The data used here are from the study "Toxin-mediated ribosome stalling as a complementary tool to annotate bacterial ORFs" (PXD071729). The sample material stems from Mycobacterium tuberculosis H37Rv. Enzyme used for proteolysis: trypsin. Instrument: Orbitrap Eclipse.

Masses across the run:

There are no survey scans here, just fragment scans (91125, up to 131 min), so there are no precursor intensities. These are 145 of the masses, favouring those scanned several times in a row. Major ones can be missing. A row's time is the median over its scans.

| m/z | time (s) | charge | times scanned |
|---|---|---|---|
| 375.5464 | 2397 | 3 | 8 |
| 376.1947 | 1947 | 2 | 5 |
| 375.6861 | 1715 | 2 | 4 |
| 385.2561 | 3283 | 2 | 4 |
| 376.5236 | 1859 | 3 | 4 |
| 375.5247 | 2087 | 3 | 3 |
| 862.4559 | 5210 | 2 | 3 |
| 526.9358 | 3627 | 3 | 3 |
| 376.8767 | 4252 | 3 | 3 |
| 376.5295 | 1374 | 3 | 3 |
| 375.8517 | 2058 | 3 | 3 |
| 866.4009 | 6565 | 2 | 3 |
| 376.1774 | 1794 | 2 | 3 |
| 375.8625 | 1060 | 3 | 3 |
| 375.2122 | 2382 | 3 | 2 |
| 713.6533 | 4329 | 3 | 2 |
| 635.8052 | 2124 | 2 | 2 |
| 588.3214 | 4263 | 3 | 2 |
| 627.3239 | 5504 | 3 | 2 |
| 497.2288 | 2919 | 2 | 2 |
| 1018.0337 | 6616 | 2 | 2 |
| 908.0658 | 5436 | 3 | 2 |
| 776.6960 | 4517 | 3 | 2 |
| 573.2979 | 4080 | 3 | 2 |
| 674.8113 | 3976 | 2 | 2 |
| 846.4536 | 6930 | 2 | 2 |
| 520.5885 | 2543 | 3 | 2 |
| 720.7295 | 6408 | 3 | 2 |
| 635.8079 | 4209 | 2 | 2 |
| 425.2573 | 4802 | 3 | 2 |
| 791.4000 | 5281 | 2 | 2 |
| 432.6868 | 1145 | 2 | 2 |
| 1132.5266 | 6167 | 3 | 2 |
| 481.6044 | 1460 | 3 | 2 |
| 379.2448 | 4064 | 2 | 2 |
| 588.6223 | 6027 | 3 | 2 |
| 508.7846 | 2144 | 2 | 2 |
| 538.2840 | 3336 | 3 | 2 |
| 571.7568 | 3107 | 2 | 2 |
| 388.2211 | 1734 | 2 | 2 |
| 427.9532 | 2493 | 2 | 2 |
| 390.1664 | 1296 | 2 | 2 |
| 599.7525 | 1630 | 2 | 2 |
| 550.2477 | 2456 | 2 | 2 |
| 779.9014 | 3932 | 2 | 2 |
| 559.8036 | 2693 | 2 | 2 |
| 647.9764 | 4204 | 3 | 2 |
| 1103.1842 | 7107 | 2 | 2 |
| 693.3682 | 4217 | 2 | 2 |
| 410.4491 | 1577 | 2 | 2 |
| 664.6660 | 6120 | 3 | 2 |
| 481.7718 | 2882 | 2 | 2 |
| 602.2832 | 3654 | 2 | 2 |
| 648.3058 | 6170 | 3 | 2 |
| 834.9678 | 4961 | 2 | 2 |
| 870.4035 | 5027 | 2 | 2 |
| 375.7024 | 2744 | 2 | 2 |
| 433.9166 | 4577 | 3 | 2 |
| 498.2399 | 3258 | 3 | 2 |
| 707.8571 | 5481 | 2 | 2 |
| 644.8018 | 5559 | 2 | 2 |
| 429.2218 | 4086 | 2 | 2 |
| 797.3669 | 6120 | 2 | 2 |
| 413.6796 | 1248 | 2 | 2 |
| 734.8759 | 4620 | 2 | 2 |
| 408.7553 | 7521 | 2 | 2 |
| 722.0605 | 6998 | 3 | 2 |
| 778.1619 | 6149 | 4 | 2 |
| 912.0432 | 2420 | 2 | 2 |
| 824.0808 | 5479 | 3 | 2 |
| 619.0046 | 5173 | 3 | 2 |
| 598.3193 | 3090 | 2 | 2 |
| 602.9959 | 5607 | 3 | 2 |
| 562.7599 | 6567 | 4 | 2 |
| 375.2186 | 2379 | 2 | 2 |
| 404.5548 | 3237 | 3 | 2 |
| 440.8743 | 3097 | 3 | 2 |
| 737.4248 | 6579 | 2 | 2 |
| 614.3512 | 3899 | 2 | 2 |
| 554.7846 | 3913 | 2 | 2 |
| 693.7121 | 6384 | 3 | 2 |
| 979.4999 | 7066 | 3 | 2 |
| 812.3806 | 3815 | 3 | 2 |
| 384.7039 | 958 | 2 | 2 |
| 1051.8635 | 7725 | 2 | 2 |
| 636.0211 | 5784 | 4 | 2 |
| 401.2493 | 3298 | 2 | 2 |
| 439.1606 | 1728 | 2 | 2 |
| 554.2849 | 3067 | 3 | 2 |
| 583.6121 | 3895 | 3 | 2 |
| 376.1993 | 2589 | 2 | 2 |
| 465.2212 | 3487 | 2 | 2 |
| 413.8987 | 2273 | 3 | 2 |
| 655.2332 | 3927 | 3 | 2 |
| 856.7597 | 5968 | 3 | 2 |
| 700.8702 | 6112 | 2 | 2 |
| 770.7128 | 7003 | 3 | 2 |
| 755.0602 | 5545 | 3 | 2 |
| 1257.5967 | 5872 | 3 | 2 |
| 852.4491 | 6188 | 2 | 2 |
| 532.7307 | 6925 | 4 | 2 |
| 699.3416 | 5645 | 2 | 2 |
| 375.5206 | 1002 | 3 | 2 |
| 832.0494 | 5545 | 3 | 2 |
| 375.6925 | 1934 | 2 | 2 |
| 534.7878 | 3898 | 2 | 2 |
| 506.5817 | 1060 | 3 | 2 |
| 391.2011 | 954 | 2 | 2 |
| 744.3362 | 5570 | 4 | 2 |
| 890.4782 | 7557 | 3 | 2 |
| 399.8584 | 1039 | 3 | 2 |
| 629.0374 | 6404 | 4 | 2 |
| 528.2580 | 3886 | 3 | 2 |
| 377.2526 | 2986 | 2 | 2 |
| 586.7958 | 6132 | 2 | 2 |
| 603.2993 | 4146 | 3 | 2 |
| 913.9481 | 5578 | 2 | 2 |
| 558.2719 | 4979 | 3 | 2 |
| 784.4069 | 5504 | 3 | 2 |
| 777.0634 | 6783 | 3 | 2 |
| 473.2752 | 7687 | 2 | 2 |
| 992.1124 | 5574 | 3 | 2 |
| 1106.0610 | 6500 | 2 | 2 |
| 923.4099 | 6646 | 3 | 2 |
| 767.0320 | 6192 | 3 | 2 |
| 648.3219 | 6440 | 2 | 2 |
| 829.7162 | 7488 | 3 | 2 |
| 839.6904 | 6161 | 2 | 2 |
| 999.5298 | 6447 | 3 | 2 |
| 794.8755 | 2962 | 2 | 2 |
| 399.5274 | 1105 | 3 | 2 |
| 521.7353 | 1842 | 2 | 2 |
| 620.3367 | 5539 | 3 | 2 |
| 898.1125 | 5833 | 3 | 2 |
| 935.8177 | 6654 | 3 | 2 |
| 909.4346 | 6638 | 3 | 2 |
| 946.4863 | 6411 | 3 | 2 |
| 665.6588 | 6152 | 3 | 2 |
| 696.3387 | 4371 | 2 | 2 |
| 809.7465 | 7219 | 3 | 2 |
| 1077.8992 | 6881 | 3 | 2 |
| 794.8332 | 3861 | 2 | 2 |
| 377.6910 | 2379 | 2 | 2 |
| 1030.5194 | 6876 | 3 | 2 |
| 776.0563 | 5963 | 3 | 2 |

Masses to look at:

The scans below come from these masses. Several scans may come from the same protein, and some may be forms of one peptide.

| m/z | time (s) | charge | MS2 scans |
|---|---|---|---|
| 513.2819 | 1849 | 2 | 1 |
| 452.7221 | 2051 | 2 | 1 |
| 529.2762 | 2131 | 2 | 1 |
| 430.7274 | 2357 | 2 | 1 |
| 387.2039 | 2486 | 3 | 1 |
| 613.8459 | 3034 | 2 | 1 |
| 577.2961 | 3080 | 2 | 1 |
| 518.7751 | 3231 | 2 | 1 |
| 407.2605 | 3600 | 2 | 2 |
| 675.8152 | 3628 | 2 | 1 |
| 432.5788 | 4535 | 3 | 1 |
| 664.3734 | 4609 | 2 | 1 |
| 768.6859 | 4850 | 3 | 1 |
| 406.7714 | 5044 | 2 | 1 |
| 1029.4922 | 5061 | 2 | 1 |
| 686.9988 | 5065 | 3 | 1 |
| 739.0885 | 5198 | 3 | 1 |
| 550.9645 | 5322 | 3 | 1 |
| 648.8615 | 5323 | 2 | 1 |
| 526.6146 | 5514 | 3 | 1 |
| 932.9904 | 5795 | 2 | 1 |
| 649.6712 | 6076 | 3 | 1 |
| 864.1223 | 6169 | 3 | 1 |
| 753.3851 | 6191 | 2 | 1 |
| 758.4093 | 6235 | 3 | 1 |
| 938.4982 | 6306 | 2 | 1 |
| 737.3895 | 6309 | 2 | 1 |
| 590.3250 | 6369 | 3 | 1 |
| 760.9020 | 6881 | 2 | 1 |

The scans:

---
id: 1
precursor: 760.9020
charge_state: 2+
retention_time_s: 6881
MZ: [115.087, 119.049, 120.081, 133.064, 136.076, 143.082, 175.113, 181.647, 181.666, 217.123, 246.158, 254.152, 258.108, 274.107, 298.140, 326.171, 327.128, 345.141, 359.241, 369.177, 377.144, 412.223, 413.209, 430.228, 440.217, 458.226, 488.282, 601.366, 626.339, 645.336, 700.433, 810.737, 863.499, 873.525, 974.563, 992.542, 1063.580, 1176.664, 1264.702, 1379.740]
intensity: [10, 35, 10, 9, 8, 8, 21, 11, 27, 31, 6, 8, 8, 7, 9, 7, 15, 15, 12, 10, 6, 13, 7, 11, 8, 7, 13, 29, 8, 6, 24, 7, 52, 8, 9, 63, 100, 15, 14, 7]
Ranking:
1) AADSLAEYVLELAR (confidence 99%)
Ions assigned: a2+ (115.09) | imm(Y) (136.08) | b2+ (143.08) | y2+ (246.16) | b3+ (258.11) | b4-H2O+ (327.13) | b4+ (345.14) | y3+ (359.24) | a5+ (430.23) | b5-H2O+ (440.22) | b5+ (458.23) | y4+ (488.28) | y5+ (601.37) | y6+ (700.43) | y7+ (863.50) | y8+ (992.54) | y9+ (1063.58) | y10+ (1176.66)

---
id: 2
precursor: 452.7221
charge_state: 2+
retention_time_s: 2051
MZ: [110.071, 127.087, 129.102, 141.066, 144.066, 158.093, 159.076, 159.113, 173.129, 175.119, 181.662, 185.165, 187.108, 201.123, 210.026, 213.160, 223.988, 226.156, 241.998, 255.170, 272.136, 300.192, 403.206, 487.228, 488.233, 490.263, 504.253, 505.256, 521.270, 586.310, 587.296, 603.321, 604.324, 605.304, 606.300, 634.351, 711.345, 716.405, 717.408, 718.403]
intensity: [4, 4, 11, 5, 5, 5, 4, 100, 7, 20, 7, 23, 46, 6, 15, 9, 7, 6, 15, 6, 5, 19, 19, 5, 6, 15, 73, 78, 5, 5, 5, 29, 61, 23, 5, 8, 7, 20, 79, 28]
Ranking:
1) ADIDSVER (confidence 90%)
Ions assigned: y1-NH3+ (158.09) | a2+ (159.08) | y1+ (175.12) | y4+ (490.26)
Apparently also in the isolation window: SVLVTGGNR [z=2] - b2+ (187.11) | b3+ (300.19) | y4+ (403.21) | y5+ (504.25) | y6+ (603.32) | y7+ (716.41)

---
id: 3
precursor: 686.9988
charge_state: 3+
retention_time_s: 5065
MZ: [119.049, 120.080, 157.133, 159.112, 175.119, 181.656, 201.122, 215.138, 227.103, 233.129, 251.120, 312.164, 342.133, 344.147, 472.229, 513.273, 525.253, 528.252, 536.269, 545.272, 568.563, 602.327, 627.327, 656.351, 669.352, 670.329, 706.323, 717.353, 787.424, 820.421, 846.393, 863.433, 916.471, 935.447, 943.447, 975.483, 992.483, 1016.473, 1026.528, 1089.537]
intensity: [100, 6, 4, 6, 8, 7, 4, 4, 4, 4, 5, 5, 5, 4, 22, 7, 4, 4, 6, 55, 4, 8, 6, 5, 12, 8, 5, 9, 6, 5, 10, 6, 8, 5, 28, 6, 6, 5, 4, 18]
Ranking:
1) SVAGFNEPVDVPEDGGALER as its M+1 isotope (confidence 90%)
Ions assigned: imm(F) (120.08) | a2+ (159.11) | y1+ (175.12) | internal-PED (342.13) | y9++ (472.23) | y6+ (602.33) | y7+ (717.35) | y8+ (846.39) | y9+ (943.45) | b10+ (1016.47)

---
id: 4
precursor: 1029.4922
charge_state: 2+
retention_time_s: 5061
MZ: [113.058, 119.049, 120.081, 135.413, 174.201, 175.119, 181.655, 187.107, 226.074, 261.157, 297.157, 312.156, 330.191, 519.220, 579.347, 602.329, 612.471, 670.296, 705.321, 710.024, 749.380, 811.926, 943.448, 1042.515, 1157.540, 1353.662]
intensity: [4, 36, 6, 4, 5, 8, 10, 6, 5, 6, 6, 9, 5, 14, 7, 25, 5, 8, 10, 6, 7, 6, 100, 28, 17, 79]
Ranking:
1) SVAGFNEPVDVPEDGGALER (confidence 90%)
Ions assigned: imm(F) (120.08) | y1+ (175.12) | b2+ (187.11) | b4-H2O+ (297.16) | internal-PVD (312.16) | y6+ (602.33) | b7+ (705.32) | y9+ (943.45) | y10+ (1042.52) | y11+ (1157.54) | y13+ (1353.66)

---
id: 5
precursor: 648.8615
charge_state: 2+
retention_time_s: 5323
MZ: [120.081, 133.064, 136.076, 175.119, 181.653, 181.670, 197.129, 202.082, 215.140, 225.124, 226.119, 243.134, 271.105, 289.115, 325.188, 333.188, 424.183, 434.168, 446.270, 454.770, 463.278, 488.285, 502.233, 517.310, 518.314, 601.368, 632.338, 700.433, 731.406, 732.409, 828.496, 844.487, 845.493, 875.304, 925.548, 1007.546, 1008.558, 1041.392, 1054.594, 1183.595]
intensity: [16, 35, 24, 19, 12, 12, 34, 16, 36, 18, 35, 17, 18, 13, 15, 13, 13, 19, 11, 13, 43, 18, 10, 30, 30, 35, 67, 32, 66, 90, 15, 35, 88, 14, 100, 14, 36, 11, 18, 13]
Ranking:
1) ELEPQVLELAR (confidence 99%)
Ions assigned: y1+ (175.12) | a2+ (215.14) | b2-H2O+ (225.12) | b2+ (243.13) | internal-PQV (325.19) | y8-NH3++ (454.77) | y8++ (463.28) | y4+ (488.29) | y5+ (601.37) | y6+ (700.43) | y7+ (828.50) | y8+ (925.55) | y9+ (1054.59)

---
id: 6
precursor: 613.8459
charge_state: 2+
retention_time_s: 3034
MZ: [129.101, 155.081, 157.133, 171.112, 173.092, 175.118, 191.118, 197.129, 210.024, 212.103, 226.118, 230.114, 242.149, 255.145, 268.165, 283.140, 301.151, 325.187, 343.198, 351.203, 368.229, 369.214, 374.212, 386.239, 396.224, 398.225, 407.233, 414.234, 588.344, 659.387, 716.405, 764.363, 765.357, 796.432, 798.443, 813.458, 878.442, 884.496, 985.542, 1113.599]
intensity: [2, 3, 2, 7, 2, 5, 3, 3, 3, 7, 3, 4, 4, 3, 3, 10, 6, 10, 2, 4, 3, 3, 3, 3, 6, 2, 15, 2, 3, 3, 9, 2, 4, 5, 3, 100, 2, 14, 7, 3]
Ranking:
1) LGATAPGATLAQR (confidence 99%)
Ions assigned: internal-PG (155.08) | b2+ (171.11) | internal-AT (173.09) | y1+ (175.12) | internal-GAT-H2O (212.10) | internal-APG (226.12) | internal-GAT (230.11) | b3+ (242.15) | internal-GATA (301.15) | b4-H2O+ (325.19) | b4+ (343.20) | y3+ (374.21) | a5+ (386.24) | b5-H2O+ (396.22) | y8-H2O++ (398.23) | y8++ (407.23) | b5+ (414.23) | y5+ (588.34) | y6+ (659.39) | y7+ (716.41) | y8-NH3+ (796.43) | y8+ (813.46) | y9+ (884.50) | y10+ (985.54) | y12+ (1113.60)

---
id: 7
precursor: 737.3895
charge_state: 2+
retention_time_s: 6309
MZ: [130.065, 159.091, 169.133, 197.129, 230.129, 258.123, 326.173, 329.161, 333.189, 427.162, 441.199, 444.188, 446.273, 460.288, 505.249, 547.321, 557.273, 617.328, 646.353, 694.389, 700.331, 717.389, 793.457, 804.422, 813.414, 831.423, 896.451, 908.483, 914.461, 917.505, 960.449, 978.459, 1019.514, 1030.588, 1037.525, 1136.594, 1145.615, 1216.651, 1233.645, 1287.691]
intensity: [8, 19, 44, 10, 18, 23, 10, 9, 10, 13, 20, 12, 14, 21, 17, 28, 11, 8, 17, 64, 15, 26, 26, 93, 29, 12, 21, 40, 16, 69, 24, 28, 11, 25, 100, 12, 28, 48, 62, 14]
Ranking:
1) WAADLLSAADALTR (confidence 99%)
Ions assigned: imm(W) (159.09) | a2+ (230.13) | b2+ (258.12) | b3+ (329.16) | b4+ (444.19) | y4+ (460.29) | b5+ (557.27) | y6+ (646.35) | y7+ (717.39) | y8+ (804.42) | y9+ (917.51) | y10+ (1030.59) | y11+ (1145.62) | y12+ (1216.65) | y13+ (1287.69)

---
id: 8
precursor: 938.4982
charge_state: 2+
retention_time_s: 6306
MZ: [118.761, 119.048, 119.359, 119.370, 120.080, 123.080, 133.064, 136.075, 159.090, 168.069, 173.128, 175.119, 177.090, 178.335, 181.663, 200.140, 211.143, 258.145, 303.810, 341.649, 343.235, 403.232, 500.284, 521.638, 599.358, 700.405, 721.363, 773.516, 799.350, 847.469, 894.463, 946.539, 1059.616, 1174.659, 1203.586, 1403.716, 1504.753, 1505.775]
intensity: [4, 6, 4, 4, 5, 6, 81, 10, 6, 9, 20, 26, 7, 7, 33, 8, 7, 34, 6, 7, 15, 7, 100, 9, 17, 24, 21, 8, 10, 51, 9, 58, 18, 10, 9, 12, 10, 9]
Ranking: unidentified

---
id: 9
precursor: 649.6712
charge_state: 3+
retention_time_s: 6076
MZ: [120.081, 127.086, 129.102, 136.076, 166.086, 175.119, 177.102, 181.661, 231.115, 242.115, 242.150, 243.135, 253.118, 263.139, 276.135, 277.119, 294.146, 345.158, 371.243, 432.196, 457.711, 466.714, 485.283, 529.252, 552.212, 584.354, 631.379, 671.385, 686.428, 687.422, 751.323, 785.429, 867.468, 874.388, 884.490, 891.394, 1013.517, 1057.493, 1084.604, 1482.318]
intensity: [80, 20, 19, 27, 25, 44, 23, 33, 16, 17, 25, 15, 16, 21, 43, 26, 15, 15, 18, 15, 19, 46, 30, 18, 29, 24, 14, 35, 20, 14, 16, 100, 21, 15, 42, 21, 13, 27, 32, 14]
Ranking:
1) M(+15.99)AADFPTISLVNSVNPVR (confidence 99%)
Ions assigned: imm(F) (120.08) | y1+ (175.12) | y3+ (371.24) | y4+ (485.28) | b5+ (552.21) | y5+ (584.35) | y6+ (671.39) | y7+ (785.43) | y8-NH3+ (867.47) | y8+ (884.49) | y10+ (1084.60)

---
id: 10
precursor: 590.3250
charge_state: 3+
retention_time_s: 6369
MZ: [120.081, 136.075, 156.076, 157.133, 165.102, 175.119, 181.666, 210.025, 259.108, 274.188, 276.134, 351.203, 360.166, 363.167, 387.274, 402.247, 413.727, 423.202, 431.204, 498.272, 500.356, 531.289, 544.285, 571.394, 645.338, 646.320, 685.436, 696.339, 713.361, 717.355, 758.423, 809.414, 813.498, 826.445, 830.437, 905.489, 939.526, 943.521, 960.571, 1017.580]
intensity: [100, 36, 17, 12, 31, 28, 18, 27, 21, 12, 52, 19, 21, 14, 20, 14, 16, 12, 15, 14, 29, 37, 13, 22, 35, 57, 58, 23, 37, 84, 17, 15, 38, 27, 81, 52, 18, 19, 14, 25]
Ranking: none found

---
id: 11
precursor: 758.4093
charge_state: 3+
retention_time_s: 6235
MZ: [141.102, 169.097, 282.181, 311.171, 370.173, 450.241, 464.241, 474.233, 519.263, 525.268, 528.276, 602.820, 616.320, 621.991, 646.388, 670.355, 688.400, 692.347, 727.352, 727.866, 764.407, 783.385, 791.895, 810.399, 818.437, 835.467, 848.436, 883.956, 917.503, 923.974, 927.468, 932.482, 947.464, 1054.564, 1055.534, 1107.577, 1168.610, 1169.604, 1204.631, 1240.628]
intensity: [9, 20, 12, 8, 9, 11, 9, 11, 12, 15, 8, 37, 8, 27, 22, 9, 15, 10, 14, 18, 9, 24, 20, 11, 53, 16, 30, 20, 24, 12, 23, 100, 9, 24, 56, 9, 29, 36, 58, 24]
Ranking:
1) LLDQITAQSVPGSQFATEVLR (confidence 60%)
2) anything else (confidence 40%)
Ions assigned: internal-PGSQ (370.17) | y11++ (602.82) | y6+ (688.40) | y7-NH3+ (818.44) | y7+ (835.47) | y10+ (1107.58) | y11+ (1204.63)
Apparently also in the isolation window: GATVLAHNYQLPAIQDVADHVGDSLALSR [z=4] - y6+ (646.39) | b8+ (764.41) | y9+ (917.50) | b9+ (927.47) | y10+ (1054.56) | b11+ (1168.61) | y12+ (1240.63)

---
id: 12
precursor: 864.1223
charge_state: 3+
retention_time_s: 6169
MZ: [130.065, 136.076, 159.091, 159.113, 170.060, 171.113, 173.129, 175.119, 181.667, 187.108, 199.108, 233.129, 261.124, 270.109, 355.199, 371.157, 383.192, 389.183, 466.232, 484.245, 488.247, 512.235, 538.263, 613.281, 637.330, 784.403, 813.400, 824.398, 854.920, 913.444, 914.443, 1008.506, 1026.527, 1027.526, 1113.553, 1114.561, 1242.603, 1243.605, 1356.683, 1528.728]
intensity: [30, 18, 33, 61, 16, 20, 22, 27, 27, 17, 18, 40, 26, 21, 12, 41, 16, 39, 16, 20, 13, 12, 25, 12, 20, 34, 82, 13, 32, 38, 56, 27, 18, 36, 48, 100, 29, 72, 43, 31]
Ranking: not identified
Seems to contain ions of: TPGDLESLEFVTFDR [z=2] - y1+ (175.12) | b2+ (199.11) | b4+ (371.16) | y4+ (538.26) | b6+ (613.28) | y5+ (637.33) | y6+ (784.40) | b8+ (813.40) | y7+ (913.44) | y8+ (1026.53) | y9+ (1113.55) | y10+ (1242.60)

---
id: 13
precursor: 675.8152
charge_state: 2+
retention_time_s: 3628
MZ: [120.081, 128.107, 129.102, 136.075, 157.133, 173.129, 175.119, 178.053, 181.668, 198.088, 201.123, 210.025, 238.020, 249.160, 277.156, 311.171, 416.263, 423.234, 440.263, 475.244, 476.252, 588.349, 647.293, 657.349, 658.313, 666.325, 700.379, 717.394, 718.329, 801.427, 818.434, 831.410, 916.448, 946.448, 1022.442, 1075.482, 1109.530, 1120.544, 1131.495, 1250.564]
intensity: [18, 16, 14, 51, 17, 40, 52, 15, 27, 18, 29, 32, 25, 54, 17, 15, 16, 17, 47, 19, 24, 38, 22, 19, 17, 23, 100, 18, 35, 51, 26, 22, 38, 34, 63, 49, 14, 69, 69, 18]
Ranking: no confident match
Seems to contain ions of: AC(+57.02)GFDTPYPPAR [z=2] - y1+ (175.12) | y4+ (440.26) | y6+ (700.38) | y7+ (801.43) | y8+ (916.45) | y10+ (1120.54)

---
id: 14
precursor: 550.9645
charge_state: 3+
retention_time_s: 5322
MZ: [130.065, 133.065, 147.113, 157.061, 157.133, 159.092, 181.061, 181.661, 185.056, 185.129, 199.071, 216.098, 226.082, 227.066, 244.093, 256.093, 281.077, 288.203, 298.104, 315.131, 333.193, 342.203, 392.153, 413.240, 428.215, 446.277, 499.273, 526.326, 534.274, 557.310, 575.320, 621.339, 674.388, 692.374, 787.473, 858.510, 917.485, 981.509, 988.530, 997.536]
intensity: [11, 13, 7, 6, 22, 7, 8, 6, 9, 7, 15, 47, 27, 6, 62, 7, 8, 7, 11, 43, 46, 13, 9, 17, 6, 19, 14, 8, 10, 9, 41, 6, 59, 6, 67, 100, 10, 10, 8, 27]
Ranking:
1) AIESGLVDLNVHDLR (confidence 60%)
2) anything else (confidence 40%)
Ions assigned: a2+ (157.13) | b2+ (185.13) | y2+ (288.20) | y5-H2O+ (621.34) | y8+ (981.51)
Apparently also in the isolation window: NEALVEIWK [z=2] - y1+ (147.11) | b2+ (244.09) | b3+ (315.13) | y2+ (333.19) | b4+ (428.22) | y3+ (446.28) | y4+ (575.32) | y5+ (674.39) | y6+ (787.47) | y7+ (858.51)

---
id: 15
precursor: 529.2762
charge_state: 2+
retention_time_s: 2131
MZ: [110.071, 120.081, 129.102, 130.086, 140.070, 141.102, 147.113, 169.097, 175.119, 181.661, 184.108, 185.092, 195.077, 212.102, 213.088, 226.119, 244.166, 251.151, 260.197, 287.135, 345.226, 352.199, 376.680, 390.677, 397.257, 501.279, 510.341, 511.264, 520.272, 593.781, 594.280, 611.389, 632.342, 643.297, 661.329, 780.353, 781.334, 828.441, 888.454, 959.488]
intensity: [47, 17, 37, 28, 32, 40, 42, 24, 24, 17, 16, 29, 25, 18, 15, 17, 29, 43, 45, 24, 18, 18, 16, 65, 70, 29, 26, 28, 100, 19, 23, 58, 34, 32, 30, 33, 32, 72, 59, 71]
Ranking:
1) QTGC(+57.02)TIHLK (confidence 99%)
Ions assigned: imm(H) (110.07) | y1-H2O+ (129.10) | y1-NH3+ (130.09) | y1+ (147.11) | b2-H2O+ (212.10) | b2-NH3+ (213.09) | internal-IH (251.15) | y2+ (260.20) | b3+ (287.14) | internal-TIH (352.20) | b7-H2O++ (390.68) | y3+ (397.26) | y4+ (510.34) | p-H2O++ (520.27) | y5+ (611.39) | b7-H2O+ (780.35) | b7-NH3+ (781.33) | y7+ (828.44)

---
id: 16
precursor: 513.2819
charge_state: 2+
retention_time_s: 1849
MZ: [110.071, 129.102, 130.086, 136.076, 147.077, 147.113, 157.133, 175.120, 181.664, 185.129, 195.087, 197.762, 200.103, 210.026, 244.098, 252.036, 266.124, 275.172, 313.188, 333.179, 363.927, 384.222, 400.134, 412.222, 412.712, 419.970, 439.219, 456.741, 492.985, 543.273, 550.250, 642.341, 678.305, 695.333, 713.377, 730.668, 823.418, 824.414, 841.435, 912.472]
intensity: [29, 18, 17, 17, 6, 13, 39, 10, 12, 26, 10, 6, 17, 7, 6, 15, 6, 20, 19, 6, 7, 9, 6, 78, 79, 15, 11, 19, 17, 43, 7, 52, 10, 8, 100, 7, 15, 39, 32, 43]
Ranking:
1) LAQAVMHGAK (confidence 99%)
Ions assigned: imm(H) (110.07) | y1-H2O+ (129.10) | y1-NH3+ (130.09) | y1+ (147.11) | a2+ (157.13) | b2+ (185.13) | internal-HG (195.09) | internal-AQ (200.10) | internal-HGA (266.12) | y3+ (275.17) | b3+ (313.19) | b4+ (384.22) | y8-NH3++ (412.71) | y9++ (456.74) | y5+ (543.27) | y6+ (642.34) | y7+ (713.38) | y8-NH3+ (824.41) | y8+ (841.44) | y9+ (912.47)

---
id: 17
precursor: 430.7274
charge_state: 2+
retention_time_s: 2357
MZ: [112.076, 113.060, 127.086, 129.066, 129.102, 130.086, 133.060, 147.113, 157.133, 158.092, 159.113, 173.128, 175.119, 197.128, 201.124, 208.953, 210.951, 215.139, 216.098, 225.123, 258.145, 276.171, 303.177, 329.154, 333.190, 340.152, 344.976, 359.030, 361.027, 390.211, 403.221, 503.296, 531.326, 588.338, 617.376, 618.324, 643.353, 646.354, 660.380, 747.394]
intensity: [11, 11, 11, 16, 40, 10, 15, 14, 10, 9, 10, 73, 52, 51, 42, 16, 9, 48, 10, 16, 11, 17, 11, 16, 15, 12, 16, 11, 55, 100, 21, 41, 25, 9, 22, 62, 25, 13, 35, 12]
Ranking:
1) ELDISQR (confidence 99%)
Ions assigned: y1-NH3+ (158.09) | y1+ (175.12) | a2+ (215.14) | b2-H2O+ (225.12) | y2+ (303.18) | b3-H2O+ (340.15) | y3+ (390.21) | y4+ (503.30) | y5+ (618.32)

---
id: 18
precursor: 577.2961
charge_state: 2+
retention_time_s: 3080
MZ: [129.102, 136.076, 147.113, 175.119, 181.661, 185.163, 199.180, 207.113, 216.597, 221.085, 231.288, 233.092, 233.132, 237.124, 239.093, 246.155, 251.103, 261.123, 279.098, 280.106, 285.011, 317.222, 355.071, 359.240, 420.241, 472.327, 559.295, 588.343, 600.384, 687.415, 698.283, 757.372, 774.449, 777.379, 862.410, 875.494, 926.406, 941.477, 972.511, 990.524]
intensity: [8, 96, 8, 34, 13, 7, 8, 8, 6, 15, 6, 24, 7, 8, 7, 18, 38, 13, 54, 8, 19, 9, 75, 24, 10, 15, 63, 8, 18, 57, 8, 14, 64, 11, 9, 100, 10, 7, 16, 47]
Ranking:
1) YDTSSQILAR (confidence 99%)
Ions assigned: imm(Y) (136.08) | y1+ (175.12) | y2+ (246.16) | a2+ (251.10) | b2+ (279.10) | y3+ (359.24) | y4+ (472.33) | y5+ (600.38) | y6+ (687.42) | y7+ (774.45) | y8+ (875.49) | y9-H2O+ (972.51) | y9+ (990.52)

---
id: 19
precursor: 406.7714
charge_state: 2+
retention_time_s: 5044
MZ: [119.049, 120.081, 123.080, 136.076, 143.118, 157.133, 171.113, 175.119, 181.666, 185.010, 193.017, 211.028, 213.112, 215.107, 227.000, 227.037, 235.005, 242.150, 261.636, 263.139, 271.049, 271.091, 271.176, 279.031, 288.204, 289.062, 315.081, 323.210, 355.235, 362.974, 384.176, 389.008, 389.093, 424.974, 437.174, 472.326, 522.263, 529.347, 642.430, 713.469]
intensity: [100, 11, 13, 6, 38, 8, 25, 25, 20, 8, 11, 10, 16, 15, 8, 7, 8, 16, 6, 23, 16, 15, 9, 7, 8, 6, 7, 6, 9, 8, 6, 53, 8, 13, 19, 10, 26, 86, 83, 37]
Ranking:
1) VALGALLR (confidence 99%)
Ions assigned: a2+ (143.12) | b2+ (171.11) | y1+ (175.12) | internal-ALG (242.15) | y2-NH3+ (271.18) | y2+ (288.20) | b4-H2O+ (323.21) | internal-LGAL (355.24) | y4+ (472.33) | y5+ (529.35) | y6+ (642.43) | y7+ (713.47)

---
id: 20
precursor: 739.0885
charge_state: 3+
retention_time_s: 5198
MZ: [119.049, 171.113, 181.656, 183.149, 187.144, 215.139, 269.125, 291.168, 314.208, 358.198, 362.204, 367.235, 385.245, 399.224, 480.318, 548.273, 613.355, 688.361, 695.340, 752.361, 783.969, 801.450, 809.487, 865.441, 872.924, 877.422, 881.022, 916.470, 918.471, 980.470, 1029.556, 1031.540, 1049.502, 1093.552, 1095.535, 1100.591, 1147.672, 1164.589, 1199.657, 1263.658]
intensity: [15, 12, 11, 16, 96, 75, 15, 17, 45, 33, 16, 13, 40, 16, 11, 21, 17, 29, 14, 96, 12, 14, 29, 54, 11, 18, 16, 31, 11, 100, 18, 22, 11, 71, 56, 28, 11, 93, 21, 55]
Ranking:
1) LPEDPPPPPKPAAVPLEVPVR (confidence 60%)
2) anything else (confidence 40%)
Ions assigned: a2+ (183.15) | y15++ (783.97) | y7+ (809.49) | y17++ (881.02) | y11+ (1147.67)
Apparently also in the isolation window: TIVALDLGSM(+15.99)VAGSK [z=2] - b2+ (215.14) | y3+ (291.17) | b3+ (314.21) | y4+ (362.20) | b4+ (385.25) | b6+ (613.36) | y7+ (695.34) | y8+ (752.36) | y9+ (865.44) | y10+ (980.47) | y11+ (1093.55) | y12+ (1164.59) | y13+ (1263.66)

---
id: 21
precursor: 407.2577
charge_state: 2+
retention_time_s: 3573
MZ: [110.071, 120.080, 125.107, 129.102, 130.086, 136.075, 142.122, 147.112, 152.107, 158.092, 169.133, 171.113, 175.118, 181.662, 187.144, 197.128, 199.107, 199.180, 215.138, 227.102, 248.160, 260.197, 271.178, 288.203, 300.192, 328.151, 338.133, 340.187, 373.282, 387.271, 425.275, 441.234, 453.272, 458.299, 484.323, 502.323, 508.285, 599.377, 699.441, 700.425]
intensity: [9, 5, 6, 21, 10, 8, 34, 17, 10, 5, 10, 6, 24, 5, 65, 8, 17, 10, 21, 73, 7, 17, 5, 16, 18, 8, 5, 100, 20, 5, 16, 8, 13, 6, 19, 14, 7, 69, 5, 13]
Ranking:
1) ITPELIK (confidence 99%)
Ions assigned: y1-H2O+ (129.10) | y1-NH3+ (130.09) | y1+ (147.11) | a2+ (187.14) | b2-H2O+ (197.13) | b2+ (215.14) | y2+ (260.20) | y5++ (300.19) | internal-TPE (328.15) | internal-PEL (340.19) | y3+ (373.28) | b4+ (441.23) | internal-PELI (453.27) | y4+ (502.32) | y5+ (599.38) | y6+ (700.43)

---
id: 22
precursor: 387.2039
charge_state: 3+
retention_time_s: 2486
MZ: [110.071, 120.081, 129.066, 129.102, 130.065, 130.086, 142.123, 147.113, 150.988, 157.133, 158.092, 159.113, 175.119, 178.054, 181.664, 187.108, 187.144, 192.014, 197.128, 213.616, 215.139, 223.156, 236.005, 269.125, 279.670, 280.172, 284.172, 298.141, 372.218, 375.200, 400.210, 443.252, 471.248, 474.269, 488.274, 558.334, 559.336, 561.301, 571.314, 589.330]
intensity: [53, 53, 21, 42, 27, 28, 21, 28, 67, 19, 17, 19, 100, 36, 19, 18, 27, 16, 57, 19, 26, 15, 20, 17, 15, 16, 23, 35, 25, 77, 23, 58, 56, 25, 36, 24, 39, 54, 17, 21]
Ranking:
1) RGWAQSVAER (confidence 99%)
Ions assigned: y1-NH3+ (158.09) | y1+ (175.12) | a3+ (372.22) | y3+ (375.20) | b3+ (400.21) | a4+ (443.25) | b4+ (471.25) | y4+ (474.27) | y5+ (561.30)

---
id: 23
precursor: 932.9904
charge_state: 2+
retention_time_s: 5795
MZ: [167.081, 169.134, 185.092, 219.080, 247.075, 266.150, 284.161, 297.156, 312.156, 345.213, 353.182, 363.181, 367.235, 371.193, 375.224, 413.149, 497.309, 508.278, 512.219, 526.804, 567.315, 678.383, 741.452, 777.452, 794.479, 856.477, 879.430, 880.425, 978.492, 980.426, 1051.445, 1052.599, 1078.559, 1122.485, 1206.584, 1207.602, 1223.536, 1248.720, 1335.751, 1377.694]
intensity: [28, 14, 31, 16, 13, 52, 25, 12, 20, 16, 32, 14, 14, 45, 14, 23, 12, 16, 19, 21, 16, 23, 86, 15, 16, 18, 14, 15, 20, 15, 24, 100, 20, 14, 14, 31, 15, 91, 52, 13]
Ranking:
1) DMPSVSPVPVDPVAVVEK (confidence 90%)
Ions assigned: internal-PS-H2O (167.08) | internal-PS (185.09) | a2+ (219.08) | b2+ (247.08) | internal-PSV-H2O (266.15) | internal-PSV (284.16) | internal-PVD (312.16) | internal-PVAV (367.24) | internal-PSVS (371.19) | y3+ (375.22) | b4-H2O+ (413.15) | internal-PVPVD (508.28) | b5-H2O+ (512.22) | y10++ (526.80) | internal-PSVSPV (567.32) | y7+ (741.45) | y8+ (856.48) | y10+ (1052.60) | y12+ (1248.72) | y13+ (1335.75)

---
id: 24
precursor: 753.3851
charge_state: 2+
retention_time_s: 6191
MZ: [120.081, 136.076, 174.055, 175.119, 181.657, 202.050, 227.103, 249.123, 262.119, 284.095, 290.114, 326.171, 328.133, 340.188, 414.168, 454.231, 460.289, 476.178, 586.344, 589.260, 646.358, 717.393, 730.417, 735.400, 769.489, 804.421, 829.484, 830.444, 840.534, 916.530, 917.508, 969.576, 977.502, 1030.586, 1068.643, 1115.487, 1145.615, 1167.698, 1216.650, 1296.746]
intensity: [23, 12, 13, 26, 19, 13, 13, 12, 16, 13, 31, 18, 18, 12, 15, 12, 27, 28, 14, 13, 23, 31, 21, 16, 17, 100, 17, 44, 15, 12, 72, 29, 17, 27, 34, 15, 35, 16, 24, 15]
Compared with scan 7, this peptide measures about 31.99 Da heavier. Shared peaks include that scan's y4+, y6+, y7+, y8+, y9+, y10+, y11+ and y12+. Moved by the same mass: scan 7's b2+ to 290.11, b4+ to 476.18, b5+ to 589.26.
Ranking:
1) W(+31.99)AADLLSAADALTR (confidence 90%)
Ions assigned: y1+ (175.12) | a2+ (262.12) | b2+ (290.11) | y4+ (460.29) | b4+ (476.18) | b5+ (589.26) | y6+ (646.36) | y7+ (717.39) | y8+ (804.42) | y9+ (917.51) | y10+ (1030.59) | y11+ (1145.62) | y12+ (1216.65)

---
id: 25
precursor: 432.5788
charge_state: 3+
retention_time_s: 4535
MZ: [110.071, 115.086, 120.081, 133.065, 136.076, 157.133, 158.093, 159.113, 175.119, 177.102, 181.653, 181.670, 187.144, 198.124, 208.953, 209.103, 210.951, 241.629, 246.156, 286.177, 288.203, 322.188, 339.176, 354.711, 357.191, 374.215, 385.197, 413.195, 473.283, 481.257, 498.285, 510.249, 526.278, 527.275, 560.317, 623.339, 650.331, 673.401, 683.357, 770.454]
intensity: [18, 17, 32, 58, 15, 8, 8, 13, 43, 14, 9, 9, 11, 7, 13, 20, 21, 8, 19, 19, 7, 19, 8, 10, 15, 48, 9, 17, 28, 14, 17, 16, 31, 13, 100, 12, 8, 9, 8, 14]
Ranking:
1) GFAHLPISVQAR (confidence 99%)
Ions assigned: imm(H) (110.07) | imm(F) (120.08) | y1-NH3+ (158.09) | y1+ (175.12) | a2+ (177.10) | internal-AH (209.10) | y2+ (246.16) | internal-AHL (322.19) | y3-NH3+ (357.19) | y3+ (374.22) | a4+ (385.20) | b4+ (413.20) | y4+ (473.28) | a5+ (498.29) | b5+ (526.28) | y5+ (560.32) | y6+ (673.40) | y7+ (770.45)

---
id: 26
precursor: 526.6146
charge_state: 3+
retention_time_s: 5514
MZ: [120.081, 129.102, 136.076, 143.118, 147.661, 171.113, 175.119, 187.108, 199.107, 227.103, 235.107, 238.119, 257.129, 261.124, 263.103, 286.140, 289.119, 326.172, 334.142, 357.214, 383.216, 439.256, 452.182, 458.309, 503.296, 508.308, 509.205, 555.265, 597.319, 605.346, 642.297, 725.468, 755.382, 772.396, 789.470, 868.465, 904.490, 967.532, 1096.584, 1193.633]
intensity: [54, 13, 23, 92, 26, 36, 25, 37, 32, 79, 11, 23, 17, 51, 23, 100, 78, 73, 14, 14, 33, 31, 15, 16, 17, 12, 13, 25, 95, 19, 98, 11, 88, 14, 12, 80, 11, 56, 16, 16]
Ranking:
1) GLDVPEVLLSGDHAR (confidence 99%)
Ions assigned: a2+ (143.12) | b2+ (171.11) | y1+ (175.12) | internal-PE-CO (199.11) | internal-PE (227.10) | b3+ (286.14) | internal-VPE (326.17) | y3+ (383.22) | internal-PEVL (439.26) | y5+ (555.27) | y11++ (597.32) | y6+ (642.30) | y7+ (755.38) | y8+ (868.47) | y9+ (967.53) | y10+ (1096.58) | y11+ (1193.63)

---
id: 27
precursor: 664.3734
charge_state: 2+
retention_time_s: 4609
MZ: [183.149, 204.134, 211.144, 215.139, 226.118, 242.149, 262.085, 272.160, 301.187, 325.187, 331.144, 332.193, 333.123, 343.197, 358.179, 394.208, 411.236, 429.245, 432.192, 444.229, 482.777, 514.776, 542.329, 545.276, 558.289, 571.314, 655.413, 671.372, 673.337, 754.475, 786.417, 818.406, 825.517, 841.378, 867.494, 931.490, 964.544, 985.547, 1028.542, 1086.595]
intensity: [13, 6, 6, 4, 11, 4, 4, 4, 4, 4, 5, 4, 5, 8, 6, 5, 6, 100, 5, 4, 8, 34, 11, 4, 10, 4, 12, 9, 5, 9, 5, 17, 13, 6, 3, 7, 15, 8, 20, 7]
Ranking:
1) AGITC(+57.02)AVLIPQGK (confidence 99%)
Ions assigned: internal-IP-CO (183.15) | y2+ (204.13) | internal-IP (211.14) | internal-IT (215.14) | internal-PQ (226.12) | b3+ (242.15) | internal-TC(+57.02) (262.09) | internal-GIT (272.16) | b4-H2O+ (325.19) | internal-C(+57.02)AV (331.14) | y3+ (332.19) | internal-TC(+57.02)A (333.12) | b4+ (343.20) | y4-H2O+ (411.24) | y4+ (429.25) | internal-GITC(+57.02) (432.19) | internal-C(+57.02)AVL (444.23) | y5+ (542.33) | y6+ (655.41) | b7+ (673.34) | y7+ (754.48) | b8+ (786.42) | y8+ (825.52) | y9+ (985.55) | y10+ (1086.60)
Apparently also in the isolation window: ADIPIM(+15.99)LGAEGPK [z=2] - y3+ (301.19) | y6+ (558.29) | y7+ (671.37) | y8+ (818.41) | y9+ (931.49) | y10+ (1028.54)

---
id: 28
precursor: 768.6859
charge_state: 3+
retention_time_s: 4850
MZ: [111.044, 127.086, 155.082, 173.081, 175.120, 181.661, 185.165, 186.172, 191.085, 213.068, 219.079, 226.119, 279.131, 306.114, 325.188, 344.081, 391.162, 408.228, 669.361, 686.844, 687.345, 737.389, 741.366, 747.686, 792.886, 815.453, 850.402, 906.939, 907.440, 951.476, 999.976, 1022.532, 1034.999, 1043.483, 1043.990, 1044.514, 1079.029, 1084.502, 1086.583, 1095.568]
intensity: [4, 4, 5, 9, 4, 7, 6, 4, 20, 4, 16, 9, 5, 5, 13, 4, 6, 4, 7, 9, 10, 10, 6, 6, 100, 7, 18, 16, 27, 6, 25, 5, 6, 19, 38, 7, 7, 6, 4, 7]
Ranking:
1) M(+15.99)ASGELDPDELAEDEANGLRR (confidence 90%)
Ions assigned: b2-CH4SO+ (155.08) | y1+ (175.12) | a2+ (191.09) | b2+ (219.08) | b3+ (306.11) | y7++ (408.23) | y12++ (686.84) | y12++ 13C (687.35) | y14++ (792.89) | y7+ (815.45) | y15++ (850.40) | y16++ (906.94) | y16++ 13C (907.44) | y18++ (999.98) | y19++ (1043.48) | y19++ 13C (1043.99)

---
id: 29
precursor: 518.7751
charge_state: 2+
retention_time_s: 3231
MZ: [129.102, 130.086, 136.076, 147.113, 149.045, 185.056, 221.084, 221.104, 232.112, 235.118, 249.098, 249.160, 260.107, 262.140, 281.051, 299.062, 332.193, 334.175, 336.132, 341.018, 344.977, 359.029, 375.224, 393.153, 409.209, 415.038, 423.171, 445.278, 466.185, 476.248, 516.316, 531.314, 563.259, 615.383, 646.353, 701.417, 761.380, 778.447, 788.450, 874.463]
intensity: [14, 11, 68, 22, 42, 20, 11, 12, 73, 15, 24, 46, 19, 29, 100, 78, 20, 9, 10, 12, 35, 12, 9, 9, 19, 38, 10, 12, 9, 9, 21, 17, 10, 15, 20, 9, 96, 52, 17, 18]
Ranking:
1) (-17.03)-QHSGIGVLDK (confidence 99%)
Ions assigned: y1-H2O+ (129.10) | y1-NH3+ (130.09) | y1+ (147.11) | a2+ (221.10) | b2+ (249.10) | y2+ (262.14) | b3+ (336.13) | y3+ (375.22) | b4+ (393.15) | y5+ (531.31) | b6+ (563.26) | y7+ (701.42) | y8+ (788.45)
Apparently also in the isolation window: C(+57.02)VYVAIGQK [z=2] - b2+ (260.11) | y3+ (332.19) | b3+ (423.17) | y4+ (445.28) | y5+ (516.32) | y6+ (615.38) | y7+ (778.45)

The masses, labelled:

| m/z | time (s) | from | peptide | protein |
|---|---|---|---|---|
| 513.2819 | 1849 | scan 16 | LAQAVMHGAK | thrC |
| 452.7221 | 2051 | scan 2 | ADIDSVER | Conserved protein (P72040) |
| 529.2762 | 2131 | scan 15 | QTGC(+57.02)TIHLK | thrC |
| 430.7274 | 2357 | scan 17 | ELDISQR | FHA domain-containing protein (P96214) |
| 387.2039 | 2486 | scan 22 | RGWAQSVAER | Probable transcriptional regulatory protein (O53238) |
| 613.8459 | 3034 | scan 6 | LGATAPGATLAQR | FHA domain-containing protein (P96214) |
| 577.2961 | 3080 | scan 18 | YDTSSQILAR | cyp123 |
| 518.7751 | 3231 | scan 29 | (-17.03)-QHSGIGVLDK | Probable transcriptional regulatory protein (O53238) |
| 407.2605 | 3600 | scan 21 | ITPELIK | FHA domain-containing protein (P96214) |
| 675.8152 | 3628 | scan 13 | unlabelled | - |
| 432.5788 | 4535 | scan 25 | GFAHLPISVQAR | cyp123 |
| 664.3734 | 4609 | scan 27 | AGITC(+57.02)AVLIPQGK | thrC |
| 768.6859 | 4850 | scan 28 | M(+15.99)ASGELDPDELAEDEANGLRR | Rv0731c |
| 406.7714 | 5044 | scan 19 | VALGALLR | cyp123 |
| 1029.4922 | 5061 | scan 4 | SVAGFNEPVDVPEDGGALER | Conserved protein (P72040) |
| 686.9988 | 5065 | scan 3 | SVAGFNEPVDVPEDGGALER as its M+1 isotope | Conserved protein (P72040) |
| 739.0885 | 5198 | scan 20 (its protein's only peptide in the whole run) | LPEDPPPPPKPAAVPLEVPVR (uncertain) | Probable conserved proline rich membrane protein (O06213), if the peptide is right (rests on one peptide) |
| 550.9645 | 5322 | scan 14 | AIESGLVDLNVHDLR (uncertain) | trmD, if the peptide is right |
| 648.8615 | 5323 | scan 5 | ELEPQVLELAR | cyp123 |
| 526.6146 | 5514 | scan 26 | GLDVPEVLLSGDHAR | trmD |
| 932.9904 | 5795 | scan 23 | DMPSVSPVPVDPVAVVEK | thrC |
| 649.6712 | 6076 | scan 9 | M(+15.99)AADFPTISLVNSVNPVR | thrC |
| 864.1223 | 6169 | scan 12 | unlabelled | - |
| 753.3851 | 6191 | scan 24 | W(+31.99)AADLLSAADALTR | Probable transcriptional regulatory protein (O53238) |
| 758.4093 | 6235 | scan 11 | LLDQITAQSVPGSQFATEVLR (uncertain) | Rv0731c, if the peptide is right |
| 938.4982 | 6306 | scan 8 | unlabelled | - |
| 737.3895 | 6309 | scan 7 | WAADLLSAADALTR | Probable transcriptional regulatory protein (O53238) |
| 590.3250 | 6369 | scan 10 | unlabelled | - |
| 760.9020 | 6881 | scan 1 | AADSLAEYVLELAR | Conserved protein (P72040) |

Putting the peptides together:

- Scans 1, 2, 3 and 4: 3 peptides of Conserved protein (Rv3773c, P72040). These scans cover residues 76-83, 142-155 and 164-183 of its 194 residues.
- Scans 5, 18, 19 and 25: 4 peptides of Putative cytochrome P450 123 (cyp123, P9WPP5). These scans cover residues 112-122, 282-291, 362-369 and 391-402 of its 402 residues.
- Scans 6, 17 and 21: 3 peptides of FHA domain-containing protein (Rv3863, P96214). These scans cover residues 176-182, 308-314 and 329-341 of its 392 residues.
- Scans 7, 22, 24 and 29: 3 peptides of Probable transcriptional regulatory protein (Rv2989, O53238). These scans cover residues 3-12, 170-179 and 218-231 of its 233 residues.
- Scans 9, 15, 16, 23 and 27: 5 peptides of Threonine synthase (thrC, P9WG59). These scans cover residues 50-58, 107-119, 125-134, 152-169 and 339-356 of its 360 residues.